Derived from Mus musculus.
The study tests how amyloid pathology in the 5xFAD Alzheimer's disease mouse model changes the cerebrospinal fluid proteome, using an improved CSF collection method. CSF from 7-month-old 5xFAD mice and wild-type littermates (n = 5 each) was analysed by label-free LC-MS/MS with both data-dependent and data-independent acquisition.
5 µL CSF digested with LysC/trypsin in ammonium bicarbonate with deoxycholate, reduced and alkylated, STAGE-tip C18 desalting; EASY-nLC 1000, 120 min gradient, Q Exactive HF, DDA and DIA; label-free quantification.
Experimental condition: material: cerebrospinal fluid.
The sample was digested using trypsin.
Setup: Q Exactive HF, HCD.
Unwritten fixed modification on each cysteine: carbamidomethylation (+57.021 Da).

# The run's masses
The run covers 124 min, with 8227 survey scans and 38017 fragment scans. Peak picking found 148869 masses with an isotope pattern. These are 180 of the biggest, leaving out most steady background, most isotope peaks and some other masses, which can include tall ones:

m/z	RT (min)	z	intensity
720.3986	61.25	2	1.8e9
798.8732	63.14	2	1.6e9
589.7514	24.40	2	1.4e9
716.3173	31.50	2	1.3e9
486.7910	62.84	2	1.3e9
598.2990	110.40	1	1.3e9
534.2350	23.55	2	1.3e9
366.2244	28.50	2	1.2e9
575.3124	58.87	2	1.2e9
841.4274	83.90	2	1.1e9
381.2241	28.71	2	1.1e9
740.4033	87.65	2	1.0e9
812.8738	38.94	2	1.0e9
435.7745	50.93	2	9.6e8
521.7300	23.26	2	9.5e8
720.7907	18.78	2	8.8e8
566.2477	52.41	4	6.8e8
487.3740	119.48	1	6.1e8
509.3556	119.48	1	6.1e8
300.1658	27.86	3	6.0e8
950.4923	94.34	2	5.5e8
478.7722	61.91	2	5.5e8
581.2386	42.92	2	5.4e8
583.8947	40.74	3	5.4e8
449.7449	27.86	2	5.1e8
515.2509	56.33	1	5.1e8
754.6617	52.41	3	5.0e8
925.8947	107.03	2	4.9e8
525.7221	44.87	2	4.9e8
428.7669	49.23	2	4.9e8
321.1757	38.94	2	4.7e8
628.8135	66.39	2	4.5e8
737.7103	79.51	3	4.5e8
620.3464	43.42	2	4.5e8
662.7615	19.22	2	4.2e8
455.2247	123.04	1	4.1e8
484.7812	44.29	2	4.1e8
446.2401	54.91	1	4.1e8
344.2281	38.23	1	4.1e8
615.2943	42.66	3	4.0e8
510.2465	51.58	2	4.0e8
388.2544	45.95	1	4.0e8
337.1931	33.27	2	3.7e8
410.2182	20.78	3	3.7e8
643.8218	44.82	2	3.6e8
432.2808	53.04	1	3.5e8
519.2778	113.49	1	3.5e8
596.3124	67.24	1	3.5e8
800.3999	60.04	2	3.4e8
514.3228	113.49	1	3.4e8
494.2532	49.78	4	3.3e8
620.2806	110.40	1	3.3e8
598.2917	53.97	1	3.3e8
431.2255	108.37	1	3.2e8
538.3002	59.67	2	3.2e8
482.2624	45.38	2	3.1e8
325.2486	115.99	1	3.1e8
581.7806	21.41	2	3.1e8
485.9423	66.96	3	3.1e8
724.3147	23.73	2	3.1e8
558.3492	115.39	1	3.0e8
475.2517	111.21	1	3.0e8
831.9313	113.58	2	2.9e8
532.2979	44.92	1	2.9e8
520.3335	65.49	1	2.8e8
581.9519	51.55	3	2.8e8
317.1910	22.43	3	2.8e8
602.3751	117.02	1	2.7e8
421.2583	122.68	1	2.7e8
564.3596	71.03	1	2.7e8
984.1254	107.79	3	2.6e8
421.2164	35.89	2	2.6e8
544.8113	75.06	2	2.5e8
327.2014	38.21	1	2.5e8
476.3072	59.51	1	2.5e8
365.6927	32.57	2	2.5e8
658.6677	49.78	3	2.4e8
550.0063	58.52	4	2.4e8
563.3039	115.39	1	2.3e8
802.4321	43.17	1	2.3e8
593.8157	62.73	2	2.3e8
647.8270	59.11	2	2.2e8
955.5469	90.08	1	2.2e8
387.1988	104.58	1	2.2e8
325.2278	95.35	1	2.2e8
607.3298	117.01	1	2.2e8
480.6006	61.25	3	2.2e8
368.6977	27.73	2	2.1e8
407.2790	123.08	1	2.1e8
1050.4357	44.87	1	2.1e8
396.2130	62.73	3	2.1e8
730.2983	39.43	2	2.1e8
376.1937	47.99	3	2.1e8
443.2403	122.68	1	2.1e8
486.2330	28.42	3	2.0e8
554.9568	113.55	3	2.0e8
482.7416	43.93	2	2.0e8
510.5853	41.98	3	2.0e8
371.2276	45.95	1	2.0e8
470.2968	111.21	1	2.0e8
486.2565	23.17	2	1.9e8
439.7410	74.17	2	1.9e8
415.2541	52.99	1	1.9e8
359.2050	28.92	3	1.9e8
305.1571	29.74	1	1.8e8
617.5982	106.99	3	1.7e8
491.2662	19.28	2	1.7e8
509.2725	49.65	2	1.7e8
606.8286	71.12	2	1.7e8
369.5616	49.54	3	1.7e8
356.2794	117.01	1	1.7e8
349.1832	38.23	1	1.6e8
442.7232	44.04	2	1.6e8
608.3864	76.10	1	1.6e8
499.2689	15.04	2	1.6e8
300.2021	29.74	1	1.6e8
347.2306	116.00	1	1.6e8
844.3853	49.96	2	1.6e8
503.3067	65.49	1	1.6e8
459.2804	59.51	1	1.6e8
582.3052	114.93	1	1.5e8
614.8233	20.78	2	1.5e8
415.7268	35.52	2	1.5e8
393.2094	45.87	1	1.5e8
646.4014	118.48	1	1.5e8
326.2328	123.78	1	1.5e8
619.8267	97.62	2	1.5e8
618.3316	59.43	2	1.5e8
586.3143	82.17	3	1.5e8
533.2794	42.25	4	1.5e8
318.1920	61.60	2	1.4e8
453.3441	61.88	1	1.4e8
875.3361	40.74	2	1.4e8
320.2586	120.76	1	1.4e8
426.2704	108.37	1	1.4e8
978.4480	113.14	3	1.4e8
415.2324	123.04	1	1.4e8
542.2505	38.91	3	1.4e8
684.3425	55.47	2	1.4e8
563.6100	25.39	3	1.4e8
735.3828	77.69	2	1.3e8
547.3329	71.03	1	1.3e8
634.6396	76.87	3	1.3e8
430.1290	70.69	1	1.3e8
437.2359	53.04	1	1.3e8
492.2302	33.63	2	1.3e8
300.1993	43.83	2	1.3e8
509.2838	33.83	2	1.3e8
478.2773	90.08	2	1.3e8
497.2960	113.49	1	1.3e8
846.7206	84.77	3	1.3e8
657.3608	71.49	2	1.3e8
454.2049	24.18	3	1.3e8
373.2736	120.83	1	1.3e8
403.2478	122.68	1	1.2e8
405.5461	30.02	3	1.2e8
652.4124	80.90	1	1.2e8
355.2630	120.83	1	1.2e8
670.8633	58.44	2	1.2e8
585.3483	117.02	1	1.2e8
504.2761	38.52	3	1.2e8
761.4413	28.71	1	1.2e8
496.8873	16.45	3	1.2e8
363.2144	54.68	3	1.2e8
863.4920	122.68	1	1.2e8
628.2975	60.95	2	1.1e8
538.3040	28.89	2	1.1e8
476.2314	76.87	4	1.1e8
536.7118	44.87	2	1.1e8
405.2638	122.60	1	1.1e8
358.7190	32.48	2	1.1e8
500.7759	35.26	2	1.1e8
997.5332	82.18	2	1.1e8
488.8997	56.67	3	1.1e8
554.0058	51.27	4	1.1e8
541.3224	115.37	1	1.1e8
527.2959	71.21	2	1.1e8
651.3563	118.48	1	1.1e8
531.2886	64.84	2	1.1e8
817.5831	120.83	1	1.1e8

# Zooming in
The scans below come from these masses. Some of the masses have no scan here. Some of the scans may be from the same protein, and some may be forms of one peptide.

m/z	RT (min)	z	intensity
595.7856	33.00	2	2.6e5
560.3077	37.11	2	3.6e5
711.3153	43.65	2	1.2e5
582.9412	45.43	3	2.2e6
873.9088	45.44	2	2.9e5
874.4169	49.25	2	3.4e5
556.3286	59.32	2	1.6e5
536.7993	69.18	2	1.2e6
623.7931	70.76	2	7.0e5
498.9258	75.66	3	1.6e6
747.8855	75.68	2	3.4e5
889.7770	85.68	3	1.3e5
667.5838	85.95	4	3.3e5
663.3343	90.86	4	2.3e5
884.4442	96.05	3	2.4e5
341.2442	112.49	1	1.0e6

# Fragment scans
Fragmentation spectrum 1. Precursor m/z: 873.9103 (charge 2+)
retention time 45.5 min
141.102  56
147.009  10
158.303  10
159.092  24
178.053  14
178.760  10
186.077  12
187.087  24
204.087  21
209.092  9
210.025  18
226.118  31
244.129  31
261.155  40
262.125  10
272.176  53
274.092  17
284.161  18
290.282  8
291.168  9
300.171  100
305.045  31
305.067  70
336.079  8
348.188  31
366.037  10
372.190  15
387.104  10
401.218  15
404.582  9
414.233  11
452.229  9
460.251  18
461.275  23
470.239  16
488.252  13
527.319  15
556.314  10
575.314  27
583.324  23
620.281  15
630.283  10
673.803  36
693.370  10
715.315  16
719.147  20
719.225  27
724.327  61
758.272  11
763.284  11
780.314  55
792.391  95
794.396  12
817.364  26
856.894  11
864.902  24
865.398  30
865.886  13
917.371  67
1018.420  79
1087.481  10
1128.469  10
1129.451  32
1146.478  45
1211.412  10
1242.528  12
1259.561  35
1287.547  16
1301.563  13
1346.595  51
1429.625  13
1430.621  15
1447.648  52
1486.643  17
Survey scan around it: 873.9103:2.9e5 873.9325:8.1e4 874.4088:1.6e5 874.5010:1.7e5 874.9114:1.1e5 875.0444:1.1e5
Top candidate: LWTSLQTHCCAQNK 0.99
From: Lysosomal protective protein (Ctsa, P16675)
Peak assignments: 159.092 Imm-W | 244.129 y2-NH3 | 261.155 y2 | 272.176 a2 | 300.171 b2 | 372.190 y3-NH3 | 401.218 b3 | 460.251 y4 | 470.239 b4-H2O | 488.252 b4 | 583.324 b5-H2O | 620.281 y5 | 630.283 y10^2 | 673.803 y11^2 | 715.315 y12-H2O^2 | 724.327 y12^2 | 763.284 y6-NH3 | 780.314 y6 | 817.364 y13^2 | 864.902 precursor-H2O^2 | 865.398 precursor-NH3^2 | 917.371 y7 | 1018.420 y8 | 1128.469 y9-H2O | 1129.451 y9-NH3 | 1146.478 y9 | 1242.528 y10-NH3 | 1259.561 y10 | 1346.595 y11 | 1429.625 y12-H2O | 1430.621 y12-NH3 | 1447.648 y12 | 1486.643 b12

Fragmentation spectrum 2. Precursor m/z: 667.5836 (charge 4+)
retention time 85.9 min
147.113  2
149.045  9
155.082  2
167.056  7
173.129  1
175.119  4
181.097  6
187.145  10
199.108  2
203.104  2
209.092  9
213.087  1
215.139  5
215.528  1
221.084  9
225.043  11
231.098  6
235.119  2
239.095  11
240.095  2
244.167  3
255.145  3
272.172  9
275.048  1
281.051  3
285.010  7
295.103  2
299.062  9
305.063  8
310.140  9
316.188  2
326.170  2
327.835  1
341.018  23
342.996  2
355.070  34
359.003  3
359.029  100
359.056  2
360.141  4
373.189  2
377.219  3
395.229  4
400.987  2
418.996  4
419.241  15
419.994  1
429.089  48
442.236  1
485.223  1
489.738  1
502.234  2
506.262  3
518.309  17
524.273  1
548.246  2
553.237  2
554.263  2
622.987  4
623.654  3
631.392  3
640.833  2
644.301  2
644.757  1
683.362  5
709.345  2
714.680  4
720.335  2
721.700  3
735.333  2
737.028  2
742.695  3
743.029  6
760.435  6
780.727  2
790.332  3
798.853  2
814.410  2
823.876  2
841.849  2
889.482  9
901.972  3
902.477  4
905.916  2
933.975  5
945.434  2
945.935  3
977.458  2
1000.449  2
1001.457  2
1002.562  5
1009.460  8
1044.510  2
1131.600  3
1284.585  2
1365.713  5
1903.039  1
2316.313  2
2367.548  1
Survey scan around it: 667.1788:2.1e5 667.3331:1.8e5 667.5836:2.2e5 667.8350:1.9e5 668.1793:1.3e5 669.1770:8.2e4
Top candidate: EPTLTEEPM[Oxidation]KEPHEIEEIVFPR via the M+1 peak 0.90 or EPTLTEEP[Oxidation]MKEPHEIEEIVFPR via the M+1 peak 0.05
The fragments leave the site open.
From: Cadherin-2 (Cdh2, P15116)
Peak assignments, taking the likeliest candidate: 175.119 y1 | 199.108 a2 | 209.092 b2-H2O | 255.145 y2-NH3 | 272.172 y2 | 310.140 b3-H2O | 316.188 int(TLT) | 360.141 int(TEE) | 373.189 int(PM[Oxidation]K) | 419.241 y3 | 502.234 int(EPM[Oxidation]K) | 518.309 y4 | 524.273 b5-H2O | 622.987 y15^3 | 631.392 y5 | 683.362 y11^2 | 735.333 int(PHEIEE) | 742.695 y18^3 | 743.029 y18^3 13C | 760.435 y6 | 823.876 b14-H2O^2 | 889.482 y7 | 901.972 y15-CH4SO^2 | 902.477 y15-CH4SO^2 13C | 933.975 y15^2 | 945.434 b16-NH3^2 | 945.935 b16-NH3^2 13C | 1002.562 y8 | 1009.460 b17-H2O^2 | 1131.600 y9 | 1365.713 y11

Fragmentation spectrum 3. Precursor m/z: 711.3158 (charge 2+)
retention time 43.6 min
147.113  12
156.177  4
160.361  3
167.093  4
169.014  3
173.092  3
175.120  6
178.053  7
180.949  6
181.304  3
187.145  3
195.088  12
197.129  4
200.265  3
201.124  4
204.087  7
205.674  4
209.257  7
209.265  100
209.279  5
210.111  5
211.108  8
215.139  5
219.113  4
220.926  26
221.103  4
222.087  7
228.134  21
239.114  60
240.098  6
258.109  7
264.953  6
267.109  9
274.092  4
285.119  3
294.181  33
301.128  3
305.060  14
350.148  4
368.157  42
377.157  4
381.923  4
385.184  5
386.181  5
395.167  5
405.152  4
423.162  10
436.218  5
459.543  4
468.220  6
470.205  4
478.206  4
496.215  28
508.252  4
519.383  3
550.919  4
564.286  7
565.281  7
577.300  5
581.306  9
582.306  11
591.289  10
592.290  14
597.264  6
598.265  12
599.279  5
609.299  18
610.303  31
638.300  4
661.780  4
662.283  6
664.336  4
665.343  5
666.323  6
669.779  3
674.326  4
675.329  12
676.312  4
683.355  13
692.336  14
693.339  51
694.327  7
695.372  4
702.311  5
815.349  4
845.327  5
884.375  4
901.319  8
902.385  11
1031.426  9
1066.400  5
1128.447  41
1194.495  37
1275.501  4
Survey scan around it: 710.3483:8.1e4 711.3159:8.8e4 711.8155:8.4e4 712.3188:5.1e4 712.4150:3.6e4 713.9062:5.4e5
Top candidate: VQYESSEPADFK with a sodium ion in place of a proton (+21.982 Da); the site is not settled 0.90
From: Cadherin-2 (Cdh2, P15116)
Peak assignments: 147.113 y1 | 211.108 b2-NH3 | 228.134 b2 | 294.181 y2 | 577.300 y5 | 661.780 y11^2 | 662.283 y11^2 13C | 702.311 precursor-H2O^2 | 815.349 y7 | 845.327 b7 | 884.375 y8-H2O | 902.385 y8 | 1031.426 y9 | 1128.447 b10 | 1194.495 y10 | 1275.501 b11

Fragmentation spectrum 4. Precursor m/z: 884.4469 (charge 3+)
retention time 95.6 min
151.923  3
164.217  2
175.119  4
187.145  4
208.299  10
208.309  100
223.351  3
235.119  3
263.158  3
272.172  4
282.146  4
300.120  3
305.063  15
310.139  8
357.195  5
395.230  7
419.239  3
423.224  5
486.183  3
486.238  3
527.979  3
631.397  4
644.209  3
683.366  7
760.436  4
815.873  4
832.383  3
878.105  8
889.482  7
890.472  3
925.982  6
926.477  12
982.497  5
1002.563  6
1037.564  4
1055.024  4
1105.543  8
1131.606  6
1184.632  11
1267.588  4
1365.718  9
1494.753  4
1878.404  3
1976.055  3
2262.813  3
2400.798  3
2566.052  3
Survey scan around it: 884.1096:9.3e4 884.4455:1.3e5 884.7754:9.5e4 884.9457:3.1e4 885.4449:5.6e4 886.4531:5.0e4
Top candidate: EPTLTEEPMKEPHEIEEIVFPR via the M+1 peak 0.99
From: Cadherin-2 (Cdh2, P15116)
Peak assignments: 175.119 y1 | 272.172 y2 | 310.139 b3-H2O | 357.195 int(PMK) | 419.239 y3 | 423.224 b4-H2O | 486.238 int(EPMK) | 631.397 y5 | 683.366 y11^2 | 760.436 y6 | 815.873 b14-H2O^2 | 878.105 precursor-H2O^3 | 889.482 y7 | 925.982 y15^2 | 926.477 y15^2 13C | 1002.563 y8 | 1055.024 y17^2 | 1105.543 y18^2 | 1131.606 y9 | 1267.588 b11-H2O | 1365.718 y11 | 1494.753 y12

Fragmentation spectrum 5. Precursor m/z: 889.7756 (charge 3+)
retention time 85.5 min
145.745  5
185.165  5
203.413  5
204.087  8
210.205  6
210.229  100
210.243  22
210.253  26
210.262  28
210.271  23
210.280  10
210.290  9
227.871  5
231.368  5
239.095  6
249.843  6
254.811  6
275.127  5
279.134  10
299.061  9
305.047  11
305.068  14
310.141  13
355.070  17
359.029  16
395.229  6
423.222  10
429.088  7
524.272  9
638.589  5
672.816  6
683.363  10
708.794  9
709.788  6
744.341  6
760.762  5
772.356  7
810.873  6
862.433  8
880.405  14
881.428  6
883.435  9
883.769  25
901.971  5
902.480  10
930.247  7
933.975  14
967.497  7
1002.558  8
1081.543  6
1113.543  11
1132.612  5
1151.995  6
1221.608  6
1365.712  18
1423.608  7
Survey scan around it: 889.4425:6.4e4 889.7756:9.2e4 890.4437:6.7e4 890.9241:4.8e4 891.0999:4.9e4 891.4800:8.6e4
Top candidate: EPTLTEEPM[Oxidation]KEPHEIEEIVFPR via the M+1 peak 0.55
From: Cadherin-2 (Cdh2, P15116), if the peptide is right
Peak assignments: 310.141 b3-H2O | 423.222 b4-H2O | 524.272 b5-H2O | 683.363 y11^2 | 880.405 b15-H2O^2 | 883.435 precursor-H2O^3 | 883.769 precursor-NH3^3 | 901.971 y15-CH4SO^2 | 902.480 y15-CH4SO^2 13C | 933.975 y15^2 | 1002.558 y8 | 1081.543 y18-CH4SO^2 | 1113.543 y18^2 | 1365.712 y11

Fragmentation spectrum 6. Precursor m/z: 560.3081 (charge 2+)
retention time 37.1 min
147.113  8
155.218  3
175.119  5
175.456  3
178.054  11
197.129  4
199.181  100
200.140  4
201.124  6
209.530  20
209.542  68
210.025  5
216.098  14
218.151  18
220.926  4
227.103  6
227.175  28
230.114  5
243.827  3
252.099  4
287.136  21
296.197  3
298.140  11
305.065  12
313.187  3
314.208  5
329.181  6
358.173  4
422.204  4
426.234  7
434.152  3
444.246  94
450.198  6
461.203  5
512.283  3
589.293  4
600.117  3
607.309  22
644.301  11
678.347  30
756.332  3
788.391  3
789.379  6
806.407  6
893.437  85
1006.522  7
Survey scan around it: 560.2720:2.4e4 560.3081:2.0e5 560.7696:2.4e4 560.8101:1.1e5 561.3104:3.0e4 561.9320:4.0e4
Top candidate: IISQAYPEAK 0.99
From: Prolactin (Prl, P06879)
Peak assignments: 147.113 y1 | 199.181 a2 | 200.140 y2-H2O | 201.124 y2-NH3 | 216.098 int(SQ) | 218.151 y2 | 227.103 int(PE) | 227.175 b2 | 287.136 int(SQA) | 296.197 b3-H2O | 298.140 int(PEA) | 314.208 b3 | 329.181 y3-H2O | 426.234 y4-H2O | 444.246 y4 | 450.198 int(SQAY) | 461.203 int(AYPE) | 589.293 y5-H2O | 607.309 y5 | 678.347 y6 | 788.391 y7-H2O | 789.379 y7-NH3 | 806.407 y7 | 893.437 y8 | 1006.522 y9

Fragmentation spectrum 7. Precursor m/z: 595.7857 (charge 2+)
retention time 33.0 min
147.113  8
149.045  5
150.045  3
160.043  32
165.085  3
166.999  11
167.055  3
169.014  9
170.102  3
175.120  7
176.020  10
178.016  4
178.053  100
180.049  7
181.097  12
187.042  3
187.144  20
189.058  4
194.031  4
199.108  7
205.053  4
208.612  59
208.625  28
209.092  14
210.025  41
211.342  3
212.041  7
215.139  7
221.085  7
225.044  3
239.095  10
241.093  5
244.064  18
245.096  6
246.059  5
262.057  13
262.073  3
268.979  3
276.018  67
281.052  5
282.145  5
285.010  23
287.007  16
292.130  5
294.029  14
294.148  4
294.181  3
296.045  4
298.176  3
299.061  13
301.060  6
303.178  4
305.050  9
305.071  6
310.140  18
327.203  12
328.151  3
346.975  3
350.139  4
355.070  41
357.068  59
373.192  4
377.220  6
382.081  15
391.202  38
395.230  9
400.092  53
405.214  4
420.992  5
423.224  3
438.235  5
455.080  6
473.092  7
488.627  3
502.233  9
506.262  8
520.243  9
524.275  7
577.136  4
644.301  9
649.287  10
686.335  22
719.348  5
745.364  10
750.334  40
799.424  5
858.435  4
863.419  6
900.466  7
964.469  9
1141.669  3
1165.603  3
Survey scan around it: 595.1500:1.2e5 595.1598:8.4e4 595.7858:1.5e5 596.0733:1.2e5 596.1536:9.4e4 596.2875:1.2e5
Top candidate: EPTLTEEPM[Oxidation]K 0.99
From: Cadherin-2 (Cdh2, P15116)
Peak assignments: 147.113 y1 | 199.108 a2 | 209.092 b2-H2O | 294.148 y2 | 310.140 b3-H2O | 327.203 y3-CH4SO | 328.151 b3 | 373.192 y3-H2O | 391.202 y3 | 423.224 b4-H2O | 502.233 y4-H2O | 520.243 y4 | 524.275 b5-H2O | 649.287 y5 | 686.335 y6-CH4SO | 750.334 y6 | 799.424 y7-CH4SO | 863.419 y7 | 900.466 y8-CH4SO | 964.469 y8

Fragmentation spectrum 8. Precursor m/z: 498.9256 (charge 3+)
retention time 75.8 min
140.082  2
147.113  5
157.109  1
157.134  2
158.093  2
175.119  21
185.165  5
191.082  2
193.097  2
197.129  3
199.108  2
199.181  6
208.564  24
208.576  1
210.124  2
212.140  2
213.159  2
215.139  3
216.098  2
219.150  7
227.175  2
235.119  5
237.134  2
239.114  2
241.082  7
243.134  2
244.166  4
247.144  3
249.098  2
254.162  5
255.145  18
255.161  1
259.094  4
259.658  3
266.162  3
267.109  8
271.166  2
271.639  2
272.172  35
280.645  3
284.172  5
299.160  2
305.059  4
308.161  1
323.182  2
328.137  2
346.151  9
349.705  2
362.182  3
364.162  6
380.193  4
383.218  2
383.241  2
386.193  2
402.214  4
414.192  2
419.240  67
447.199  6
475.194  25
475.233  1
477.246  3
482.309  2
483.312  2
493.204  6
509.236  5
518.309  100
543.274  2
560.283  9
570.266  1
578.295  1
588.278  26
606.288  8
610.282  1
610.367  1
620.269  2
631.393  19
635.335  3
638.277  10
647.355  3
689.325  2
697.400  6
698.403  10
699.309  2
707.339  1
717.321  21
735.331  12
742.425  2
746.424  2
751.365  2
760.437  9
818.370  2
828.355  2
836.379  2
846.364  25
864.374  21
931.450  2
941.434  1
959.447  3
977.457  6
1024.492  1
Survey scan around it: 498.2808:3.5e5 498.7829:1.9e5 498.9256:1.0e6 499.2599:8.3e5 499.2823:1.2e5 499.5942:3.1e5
Top candidate: EPHEIEEIVFPR 0.99
From: Cadherin-2 (Cdh2, P15116)
Peak assignments: 157.109 y1-H2O | 158.093 y1-NH3 | 175.119 y1 | 185.165 int(IV-CO) | 199.108 a2 | 210.124 y3^2 | 213.159 int(IV) | 215.139 int(EI-CO) | 219.150 int(VF-CO) | 235.119 int(PH) | 239.114 int(HE-CO) | 241.082 int(EE-H2O) | 243.134 int(EI) | 247.144 int(VF) | 249.098 int(HE-H2O) | 254.162 y2-H2O | 255.145 y2-NH3 | 259.094 int(EE) | 259.658 y4^2 | 267.109 int(HE) | 272.172 y2 | 346.151 b3-H2O | 362.182 int(HEI-H2O) | 364.162 b3 | 380.193 int(HEI) | 402.214 y3-NH3 | 419.240 y3 | 475.194 b4-H2O | 477.246 int(PHEI) | 493.204 b4 | 509.236 int(HEIE) | 518.309 y4 | 578.295 a5 | 588.278 b5-H2O | 606.288 b5 | 631.393 y5 | 707.339 a6 | 717.321 b6-H2O | 735.331 b6 | 742.425 y6-H2O | 760.437 y6 | 836.379 a7 | 846.364 b7-H2O | 864.374 b7 | 959.447 b8-H2O | 977.457 b8

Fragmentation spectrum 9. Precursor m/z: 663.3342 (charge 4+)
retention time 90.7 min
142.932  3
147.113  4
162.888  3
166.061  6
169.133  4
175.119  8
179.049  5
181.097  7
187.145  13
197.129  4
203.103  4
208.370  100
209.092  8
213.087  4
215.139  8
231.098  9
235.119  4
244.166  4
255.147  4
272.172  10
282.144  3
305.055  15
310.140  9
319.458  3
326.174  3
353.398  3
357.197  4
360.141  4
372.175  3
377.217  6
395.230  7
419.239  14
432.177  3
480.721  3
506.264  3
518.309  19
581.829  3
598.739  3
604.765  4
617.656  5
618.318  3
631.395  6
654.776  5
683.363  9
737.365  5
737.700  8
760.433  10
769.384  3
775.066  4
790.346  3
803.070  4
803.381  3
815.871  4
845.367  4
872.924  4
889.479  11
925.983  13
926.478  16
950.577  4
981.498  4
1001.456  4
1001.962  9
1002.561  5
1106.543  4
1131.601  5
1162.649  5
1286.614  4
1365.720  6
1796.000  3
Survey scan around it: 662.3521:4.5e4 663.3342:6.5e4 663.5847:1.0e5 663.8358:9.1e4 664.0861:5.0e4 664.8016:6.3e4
Against scan 8, this peptide measures about 1155.55 Da heavier. Shared peaks include that scan's y1, y2, y3, y4, y5 and y6.
Top candidate: EPTLTEEPMKEPHEIEEIVFPR 0.98
From: Cadherin-2 (Cdh2, P15116)
Peak assignments: 175.119 y1 | 209.092 b2-H2O | 255.147 y2-NH3 | 272.172 y2 | 310.140 b3-H2O | 357.197 int(PMK) | 360.141 int(TEE) | 372.175 int(EIE) | 419.239 y3 | 518.309 y4 | 617.656 y15^3 | 631.395 y5 | 683.363 y11^2 | 737.365 y18^3 | 737.700 y18^3 13C | 760.433 y6 | 775.066 y19^3 | 815.871 b14-H2O^2 | 889.479 y7 | 925.983 y15^2 | 926.478 y15^2 13C | 981.498 y16-H2O^2 | 1001.456 b17-H2O^2 | 1001.962 b17-NH3^2 | 1002.561 y8 | 1131.601 y9 | 1365.720 y11

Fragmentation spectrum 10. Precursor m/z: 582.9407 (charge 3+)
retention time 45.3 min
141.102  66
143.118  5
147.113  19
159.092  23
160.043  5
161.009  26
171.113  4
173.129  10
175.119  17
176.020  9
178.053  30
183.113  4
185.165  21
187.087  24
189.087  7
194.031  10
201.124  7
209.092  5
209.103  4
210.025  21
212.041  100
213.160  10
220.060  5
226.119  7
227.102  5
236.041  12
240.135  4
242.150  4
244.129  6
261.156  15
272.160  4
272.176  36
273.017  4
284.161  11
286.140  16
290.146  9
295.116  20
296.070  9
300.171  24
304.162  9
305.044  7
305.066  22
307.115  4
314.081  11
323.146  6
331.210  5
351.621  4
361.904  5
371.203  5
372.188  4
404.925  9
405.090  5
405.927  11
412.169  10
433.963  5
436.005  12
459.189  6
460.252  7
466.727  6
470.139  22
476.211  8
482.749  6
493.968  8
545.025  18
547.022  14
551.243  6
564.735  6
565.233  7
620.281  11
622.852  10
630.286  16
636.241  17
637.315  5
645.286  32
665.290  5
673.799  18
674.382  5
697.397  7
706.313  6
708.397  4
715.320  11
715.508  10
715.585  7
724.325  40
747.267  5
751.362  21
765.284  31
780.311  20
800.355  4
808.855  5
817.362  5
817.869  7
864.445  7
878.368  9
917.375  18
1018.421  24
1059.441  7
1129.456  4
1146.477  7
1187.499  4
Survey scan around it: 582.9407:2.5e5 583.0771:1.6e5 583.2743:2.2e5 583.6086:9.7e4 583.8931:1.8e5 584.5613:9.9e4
The same neutral mass as scan 1, at another charge and at about the same time. Shared peaks include scan 1's y6, y7, y8, y9, y10^2, y11^2, y12^2 and y13^2.
Top candidate: LWTSLQTHCCAQNK 0.99
From: Lysosomal protective protein (Ctsa, P16675)
Peak assignments: 147.113 y1 | 159.092 Imm-W | 244.129 y2-NH3 | 261.156 y2 | 272.176 a2 | 300.171 b2 | 371.203 y3-H2O | 372.188 y3-NH3 | 459.189 y7^2 | 460.252 y4 | 564.735 y9-H2O^2 | 565.233 y9-NH3^2 | 620.281 y5 | 630.286 y10^2 | 665.290 y11-NH3^2 | 673.799 y11^2 | 715.320 y12-H2O^2 | 724.325 y12^2 | 780.311 y6 | 808.855 y13-NH3^2 | 817.362 y13^2 | 817.869 y13^2 13C | 917.375 y7 | 1018.421 y8 | 1129.456 y9-NH3 | 1146.477 y9

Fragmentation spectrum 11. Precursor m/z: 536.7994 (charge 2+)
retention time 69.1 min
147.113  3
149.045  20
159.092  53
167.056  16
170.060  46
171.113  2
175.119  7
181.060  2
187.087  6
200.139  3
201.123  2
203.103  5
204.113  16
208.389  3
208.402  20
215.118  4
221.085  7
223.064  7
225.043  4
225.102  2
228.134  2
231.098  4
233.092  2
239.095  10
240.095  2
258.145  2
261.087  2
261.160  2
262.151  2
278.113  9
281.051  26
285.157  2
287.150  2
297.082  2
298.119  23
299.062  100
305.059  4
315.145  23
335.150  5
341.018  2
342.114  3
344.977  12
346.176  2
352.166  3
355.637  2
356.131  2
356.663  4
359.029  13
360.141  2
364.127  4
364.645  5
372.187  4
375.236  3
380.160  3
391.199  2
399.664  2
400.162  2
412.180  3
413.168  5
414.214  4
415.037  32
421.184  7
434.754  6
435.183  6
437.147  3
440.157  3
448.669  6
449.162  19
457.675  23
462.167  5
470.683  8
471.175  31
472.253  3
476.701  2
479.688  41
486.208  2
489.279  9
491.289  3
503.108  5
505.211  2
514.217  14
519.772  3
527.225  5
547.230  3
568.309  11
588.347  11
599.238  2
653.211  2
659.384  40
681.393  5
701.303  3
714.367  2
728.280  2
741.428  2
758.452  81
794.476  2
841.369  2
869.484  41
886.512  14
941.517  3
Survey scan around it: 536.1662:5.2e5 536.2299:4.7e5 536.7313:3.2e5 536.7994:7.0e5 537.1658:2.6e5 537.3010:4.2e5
Top candidate: WQVAVNLSR 0.99
From: Cadherin-2 (Cdh2, P15116)
Peak assignments: 159.092 Imm-W | 175.119 y1 | 262.151 y2 | 285.157 int(AVN) | 287.150 a2 | 298.119 b2-NH3 | 315.145 b2 | 375.236 y3 | 414.214 b3 | 434.754 y8-H2O^2 | 472.253 y4-NH3 | 489.279 y4 | 588.347 y5 | 659.384 y6 | 741.428 y7-NH3 | 758.452 y7 | 869.484 y8-NH3 | 886.512 y8

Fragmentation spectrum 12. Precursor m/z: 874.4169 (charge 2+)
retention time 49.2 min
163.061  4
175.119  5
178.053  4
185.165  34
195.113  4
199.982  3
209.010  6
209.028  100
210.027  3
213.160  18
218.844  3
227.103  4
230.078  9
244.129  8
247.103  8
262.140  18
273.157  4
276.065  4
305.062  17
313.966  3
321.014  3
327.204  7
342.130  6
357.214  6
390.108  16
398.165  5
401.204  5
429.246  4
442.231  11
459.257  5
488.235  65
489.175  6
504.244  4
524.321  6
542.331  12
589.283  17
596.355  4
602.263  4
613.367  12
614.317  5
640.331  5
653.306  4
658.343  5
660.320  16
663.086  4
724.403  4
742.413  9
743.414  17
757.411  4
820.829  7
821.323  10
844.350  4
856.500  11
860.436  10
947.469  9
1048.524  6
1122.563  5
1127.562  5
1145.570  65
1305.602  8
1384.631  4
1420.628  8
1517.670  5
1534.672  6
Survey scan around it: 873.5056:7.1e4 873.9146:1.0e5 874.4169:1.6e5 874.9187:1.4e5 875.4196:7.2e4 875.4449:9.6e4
Top candidate: VINDCPTSSLATPEDK via the M+1 peak 0.99
From: Prolactin (Prl, P06879)
Peak assignments: 185.165 a2 | 213.160 b2 | 227.103 int(PE) | 230.078 int(ND) | 244.129 y2-H2O | 262.140 y2 | 276.065 int(DC) | 327.204 b3 | 342.130 int(PED) | 390.108 int(NDC) | 442.231 b4 | 488.235 y4 | 589.283 y5 | 602.263 b5 | 653.306 y12^2 | 660.320 y6 | 860.436 y8 | 947.469 y9 | 1048.524 y10 | 1127.562 y11-H2O | 1145.570 y11 | 1305.602 y12 | 1420.628 y13 | 1534.672 y14

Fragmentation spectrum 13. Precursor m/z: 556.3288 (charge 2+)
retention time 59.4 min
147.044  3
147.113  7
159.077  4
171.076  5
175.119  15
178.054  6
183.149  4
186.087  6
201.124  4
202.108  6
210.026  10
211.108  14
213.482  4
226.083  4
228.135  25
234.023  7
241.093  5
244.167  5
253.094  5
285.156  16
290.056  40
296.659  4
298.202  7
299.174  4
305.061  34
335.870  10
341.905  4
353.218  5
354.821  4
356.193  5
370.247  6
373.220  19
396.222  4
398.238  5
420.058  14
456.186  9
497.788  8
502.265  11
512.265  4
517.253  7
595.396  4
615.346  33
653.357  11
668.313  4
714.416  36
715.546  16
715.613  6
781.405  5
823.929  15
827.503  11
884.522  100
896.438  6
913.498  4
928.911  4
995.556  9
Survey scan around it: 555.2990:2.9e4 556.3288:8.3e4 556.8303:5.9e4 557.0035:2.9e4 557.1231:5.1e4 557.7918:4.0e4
Top candidate: VQGLVLEPTR 0.99
From: Inactive serine protease 35 (Prss35, Q8C0F9)
Peak assignments: 175.119 y1 | 186.087 int(QG) | 211.108 b2-NH3 | 228.135 b2 | 285.156 b3 | 299.174 y5-H2O^2 | 356.193 y3-NH3 | 370.247 a4 | 373.220 y3 | 398.238 b4 | 497.788 y9-H2O^2 | 502.265 y4 | 615.346 y5 | 714.416 y6 | 827.503 y7 | 884.522 y8 | 995.556 y9-NH3

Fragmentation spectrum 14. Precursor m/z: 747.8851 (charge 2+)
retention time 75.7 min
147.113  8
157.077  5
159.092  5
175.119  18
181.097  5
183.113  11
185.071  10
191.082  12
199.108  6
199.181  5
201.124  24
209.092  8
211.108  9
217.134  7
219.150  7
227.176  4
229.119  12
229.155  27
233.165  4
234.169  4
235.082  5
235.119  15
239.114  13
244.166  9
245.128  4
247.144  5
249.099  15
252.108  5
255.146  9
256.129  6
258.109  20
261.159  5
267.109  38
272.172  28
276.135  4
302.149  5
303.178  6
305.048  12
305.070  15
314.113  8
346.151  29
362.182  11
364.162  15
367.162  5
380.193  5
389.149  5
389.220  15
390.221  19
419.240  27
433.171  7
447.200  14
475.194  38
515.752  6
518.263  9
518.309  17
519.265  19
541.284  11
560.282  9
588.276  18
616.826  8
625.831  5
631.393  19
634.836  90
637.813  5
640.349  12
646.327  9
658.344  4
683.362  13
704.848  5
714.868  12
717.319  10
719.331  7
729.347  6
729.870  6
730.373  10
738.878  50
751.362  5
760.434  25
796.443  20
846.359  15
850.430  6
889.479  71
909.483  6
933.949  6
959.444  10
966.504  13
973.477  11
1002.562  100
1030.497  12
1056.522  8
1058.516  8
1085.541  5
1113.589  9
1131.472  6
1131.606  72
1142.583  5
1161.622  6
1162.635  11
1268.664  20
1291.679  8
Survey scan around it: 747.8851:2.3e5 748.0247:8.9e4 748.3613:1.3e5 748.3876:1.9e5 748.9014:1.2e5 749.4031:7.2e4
Same neutral mass as scan 8, in a different charge state and at about the same time. Recurring here: that scan's b3, y1, y2, y3, y4, y5 and y6.
Top candidate: EPHEIEEIVFPR 0.99
From: Cadherin-2 (Cdh2, P15116)
Peak assignments: 175.119 y1 | 199.108 a2 | 209.092 b2-H2O | 217.134 int(FP-CO) | 219.150 int(VF-CO) | 235.119 int(PH) | 239.114 int(HE-CO) | 245.128 int(FP) | 247.144 int(VF) | 249.099 int(HE-H2O) | 255.146 y2-NH3 | 267.109 int(HE) | 272.172 y2 | 346.151 b3-H2O | 362.182 int(HEI-H2O) | 364.162 b3 | 380.193 int(HEI) | 419.240 y3 | 475.194 b4-H2O | 518.309 y4 | 588.276 b5-H2O | 625.831 y10-H2O^2 | 631.393 y5 | 634.836 y10^2 | 683.362 y11^2 | 717.319 b6-H2O | 738.878 precursor-H2O^2 | 760.434 y6 | 846.359 b7-H2O | 889.479 y7 | 959.444 b8-H2O | 1002.562 y8 | 1058.516 b9-H2O | 1113.589 y9-H2O | 1131.606 y9 | 1268.664 y10

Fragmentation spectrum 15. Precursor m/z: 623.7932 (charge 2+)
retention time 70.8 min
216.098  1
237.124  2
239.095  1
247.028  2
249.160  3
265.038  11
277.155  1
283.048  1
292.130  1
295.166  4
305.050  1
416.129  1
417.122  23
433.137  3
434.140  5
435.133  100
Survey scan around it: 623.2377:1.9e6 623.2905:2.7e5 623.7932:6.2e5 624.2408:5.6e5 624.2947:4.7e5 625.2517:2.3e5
Top candidate: LYQSMNSQYL 0.60
From: Lysosomal protective protein (Ctsa, P16675), if the peptide is right
Peak assignments: 249.160 a2 | 277.155 b2 | 295.166 y2

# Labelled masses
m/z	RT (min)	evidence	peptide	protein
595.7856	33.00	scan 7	EPTLTEEPM[Oxidation]K	Cdh2
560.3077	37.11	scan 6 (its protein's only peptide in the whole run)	IISQAYPEAK	Prl (rests on one peptide)
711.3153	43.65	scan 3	VQYESSEPADFK, carrying a sodium ion in place of a proton (+21.982 Da) at an undetermined site	Cdh2
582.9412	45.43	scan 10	LWTSLQTHCCAQNK	Ctsa
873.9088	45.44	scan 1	LWTSLQTHCCAQNK	Ctsa
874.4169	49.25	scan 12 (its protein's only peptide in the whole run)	VINDCPTSSLATPEDK via the M+1 peak	Prl (rests on one peptide)
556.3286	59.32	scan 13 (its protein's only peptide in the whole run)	VQGLVLEPTR	Prss35 (rests on one peptide)
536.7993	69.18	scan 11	WQVAVNLSR	Cdh2
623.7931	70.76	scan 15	LYQSMNSQYL (uncertain)	Ctsa, if the peptide is right
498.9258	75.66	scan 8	EPHEIEEIVFPR	Cdh2
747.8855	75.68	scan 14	EPHEIEEIVFPR	Cdh2
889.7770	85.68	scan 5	EPTLTEEPM[Oxidation]KEPHEIEEIVFPR via the M+1 peak (uncertain)	Cdh2, if the peptide is right
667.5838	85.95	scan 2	EPTLTEEPM[Oxidation]KEPHEIEEIVFPR via the M+1 peak (site uncertain)	Cdh2
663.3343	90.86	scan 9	EPTLTEEPMKEPHEIEEIVFPR	Cdh2
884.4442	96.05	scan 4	EPTLTEEPMKEPHEIEEIVFPR via the M+1 peak	Cdh2
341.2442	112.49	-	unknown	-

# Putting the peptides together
- Scans 2, 3, 4, 7, 8, 9, 11 and 14: 5 peptides of Cadherin-2 (Cdh2, P15116). These scans cover residues 69-80 and 115-145 of its 906 residues. Scan 5 may belong here too.
- Scans 6 and 12: 2 peptides of Prolactin (Prl, P06879). These scans cover residues 81-96 and 160-169 of its 226 residues.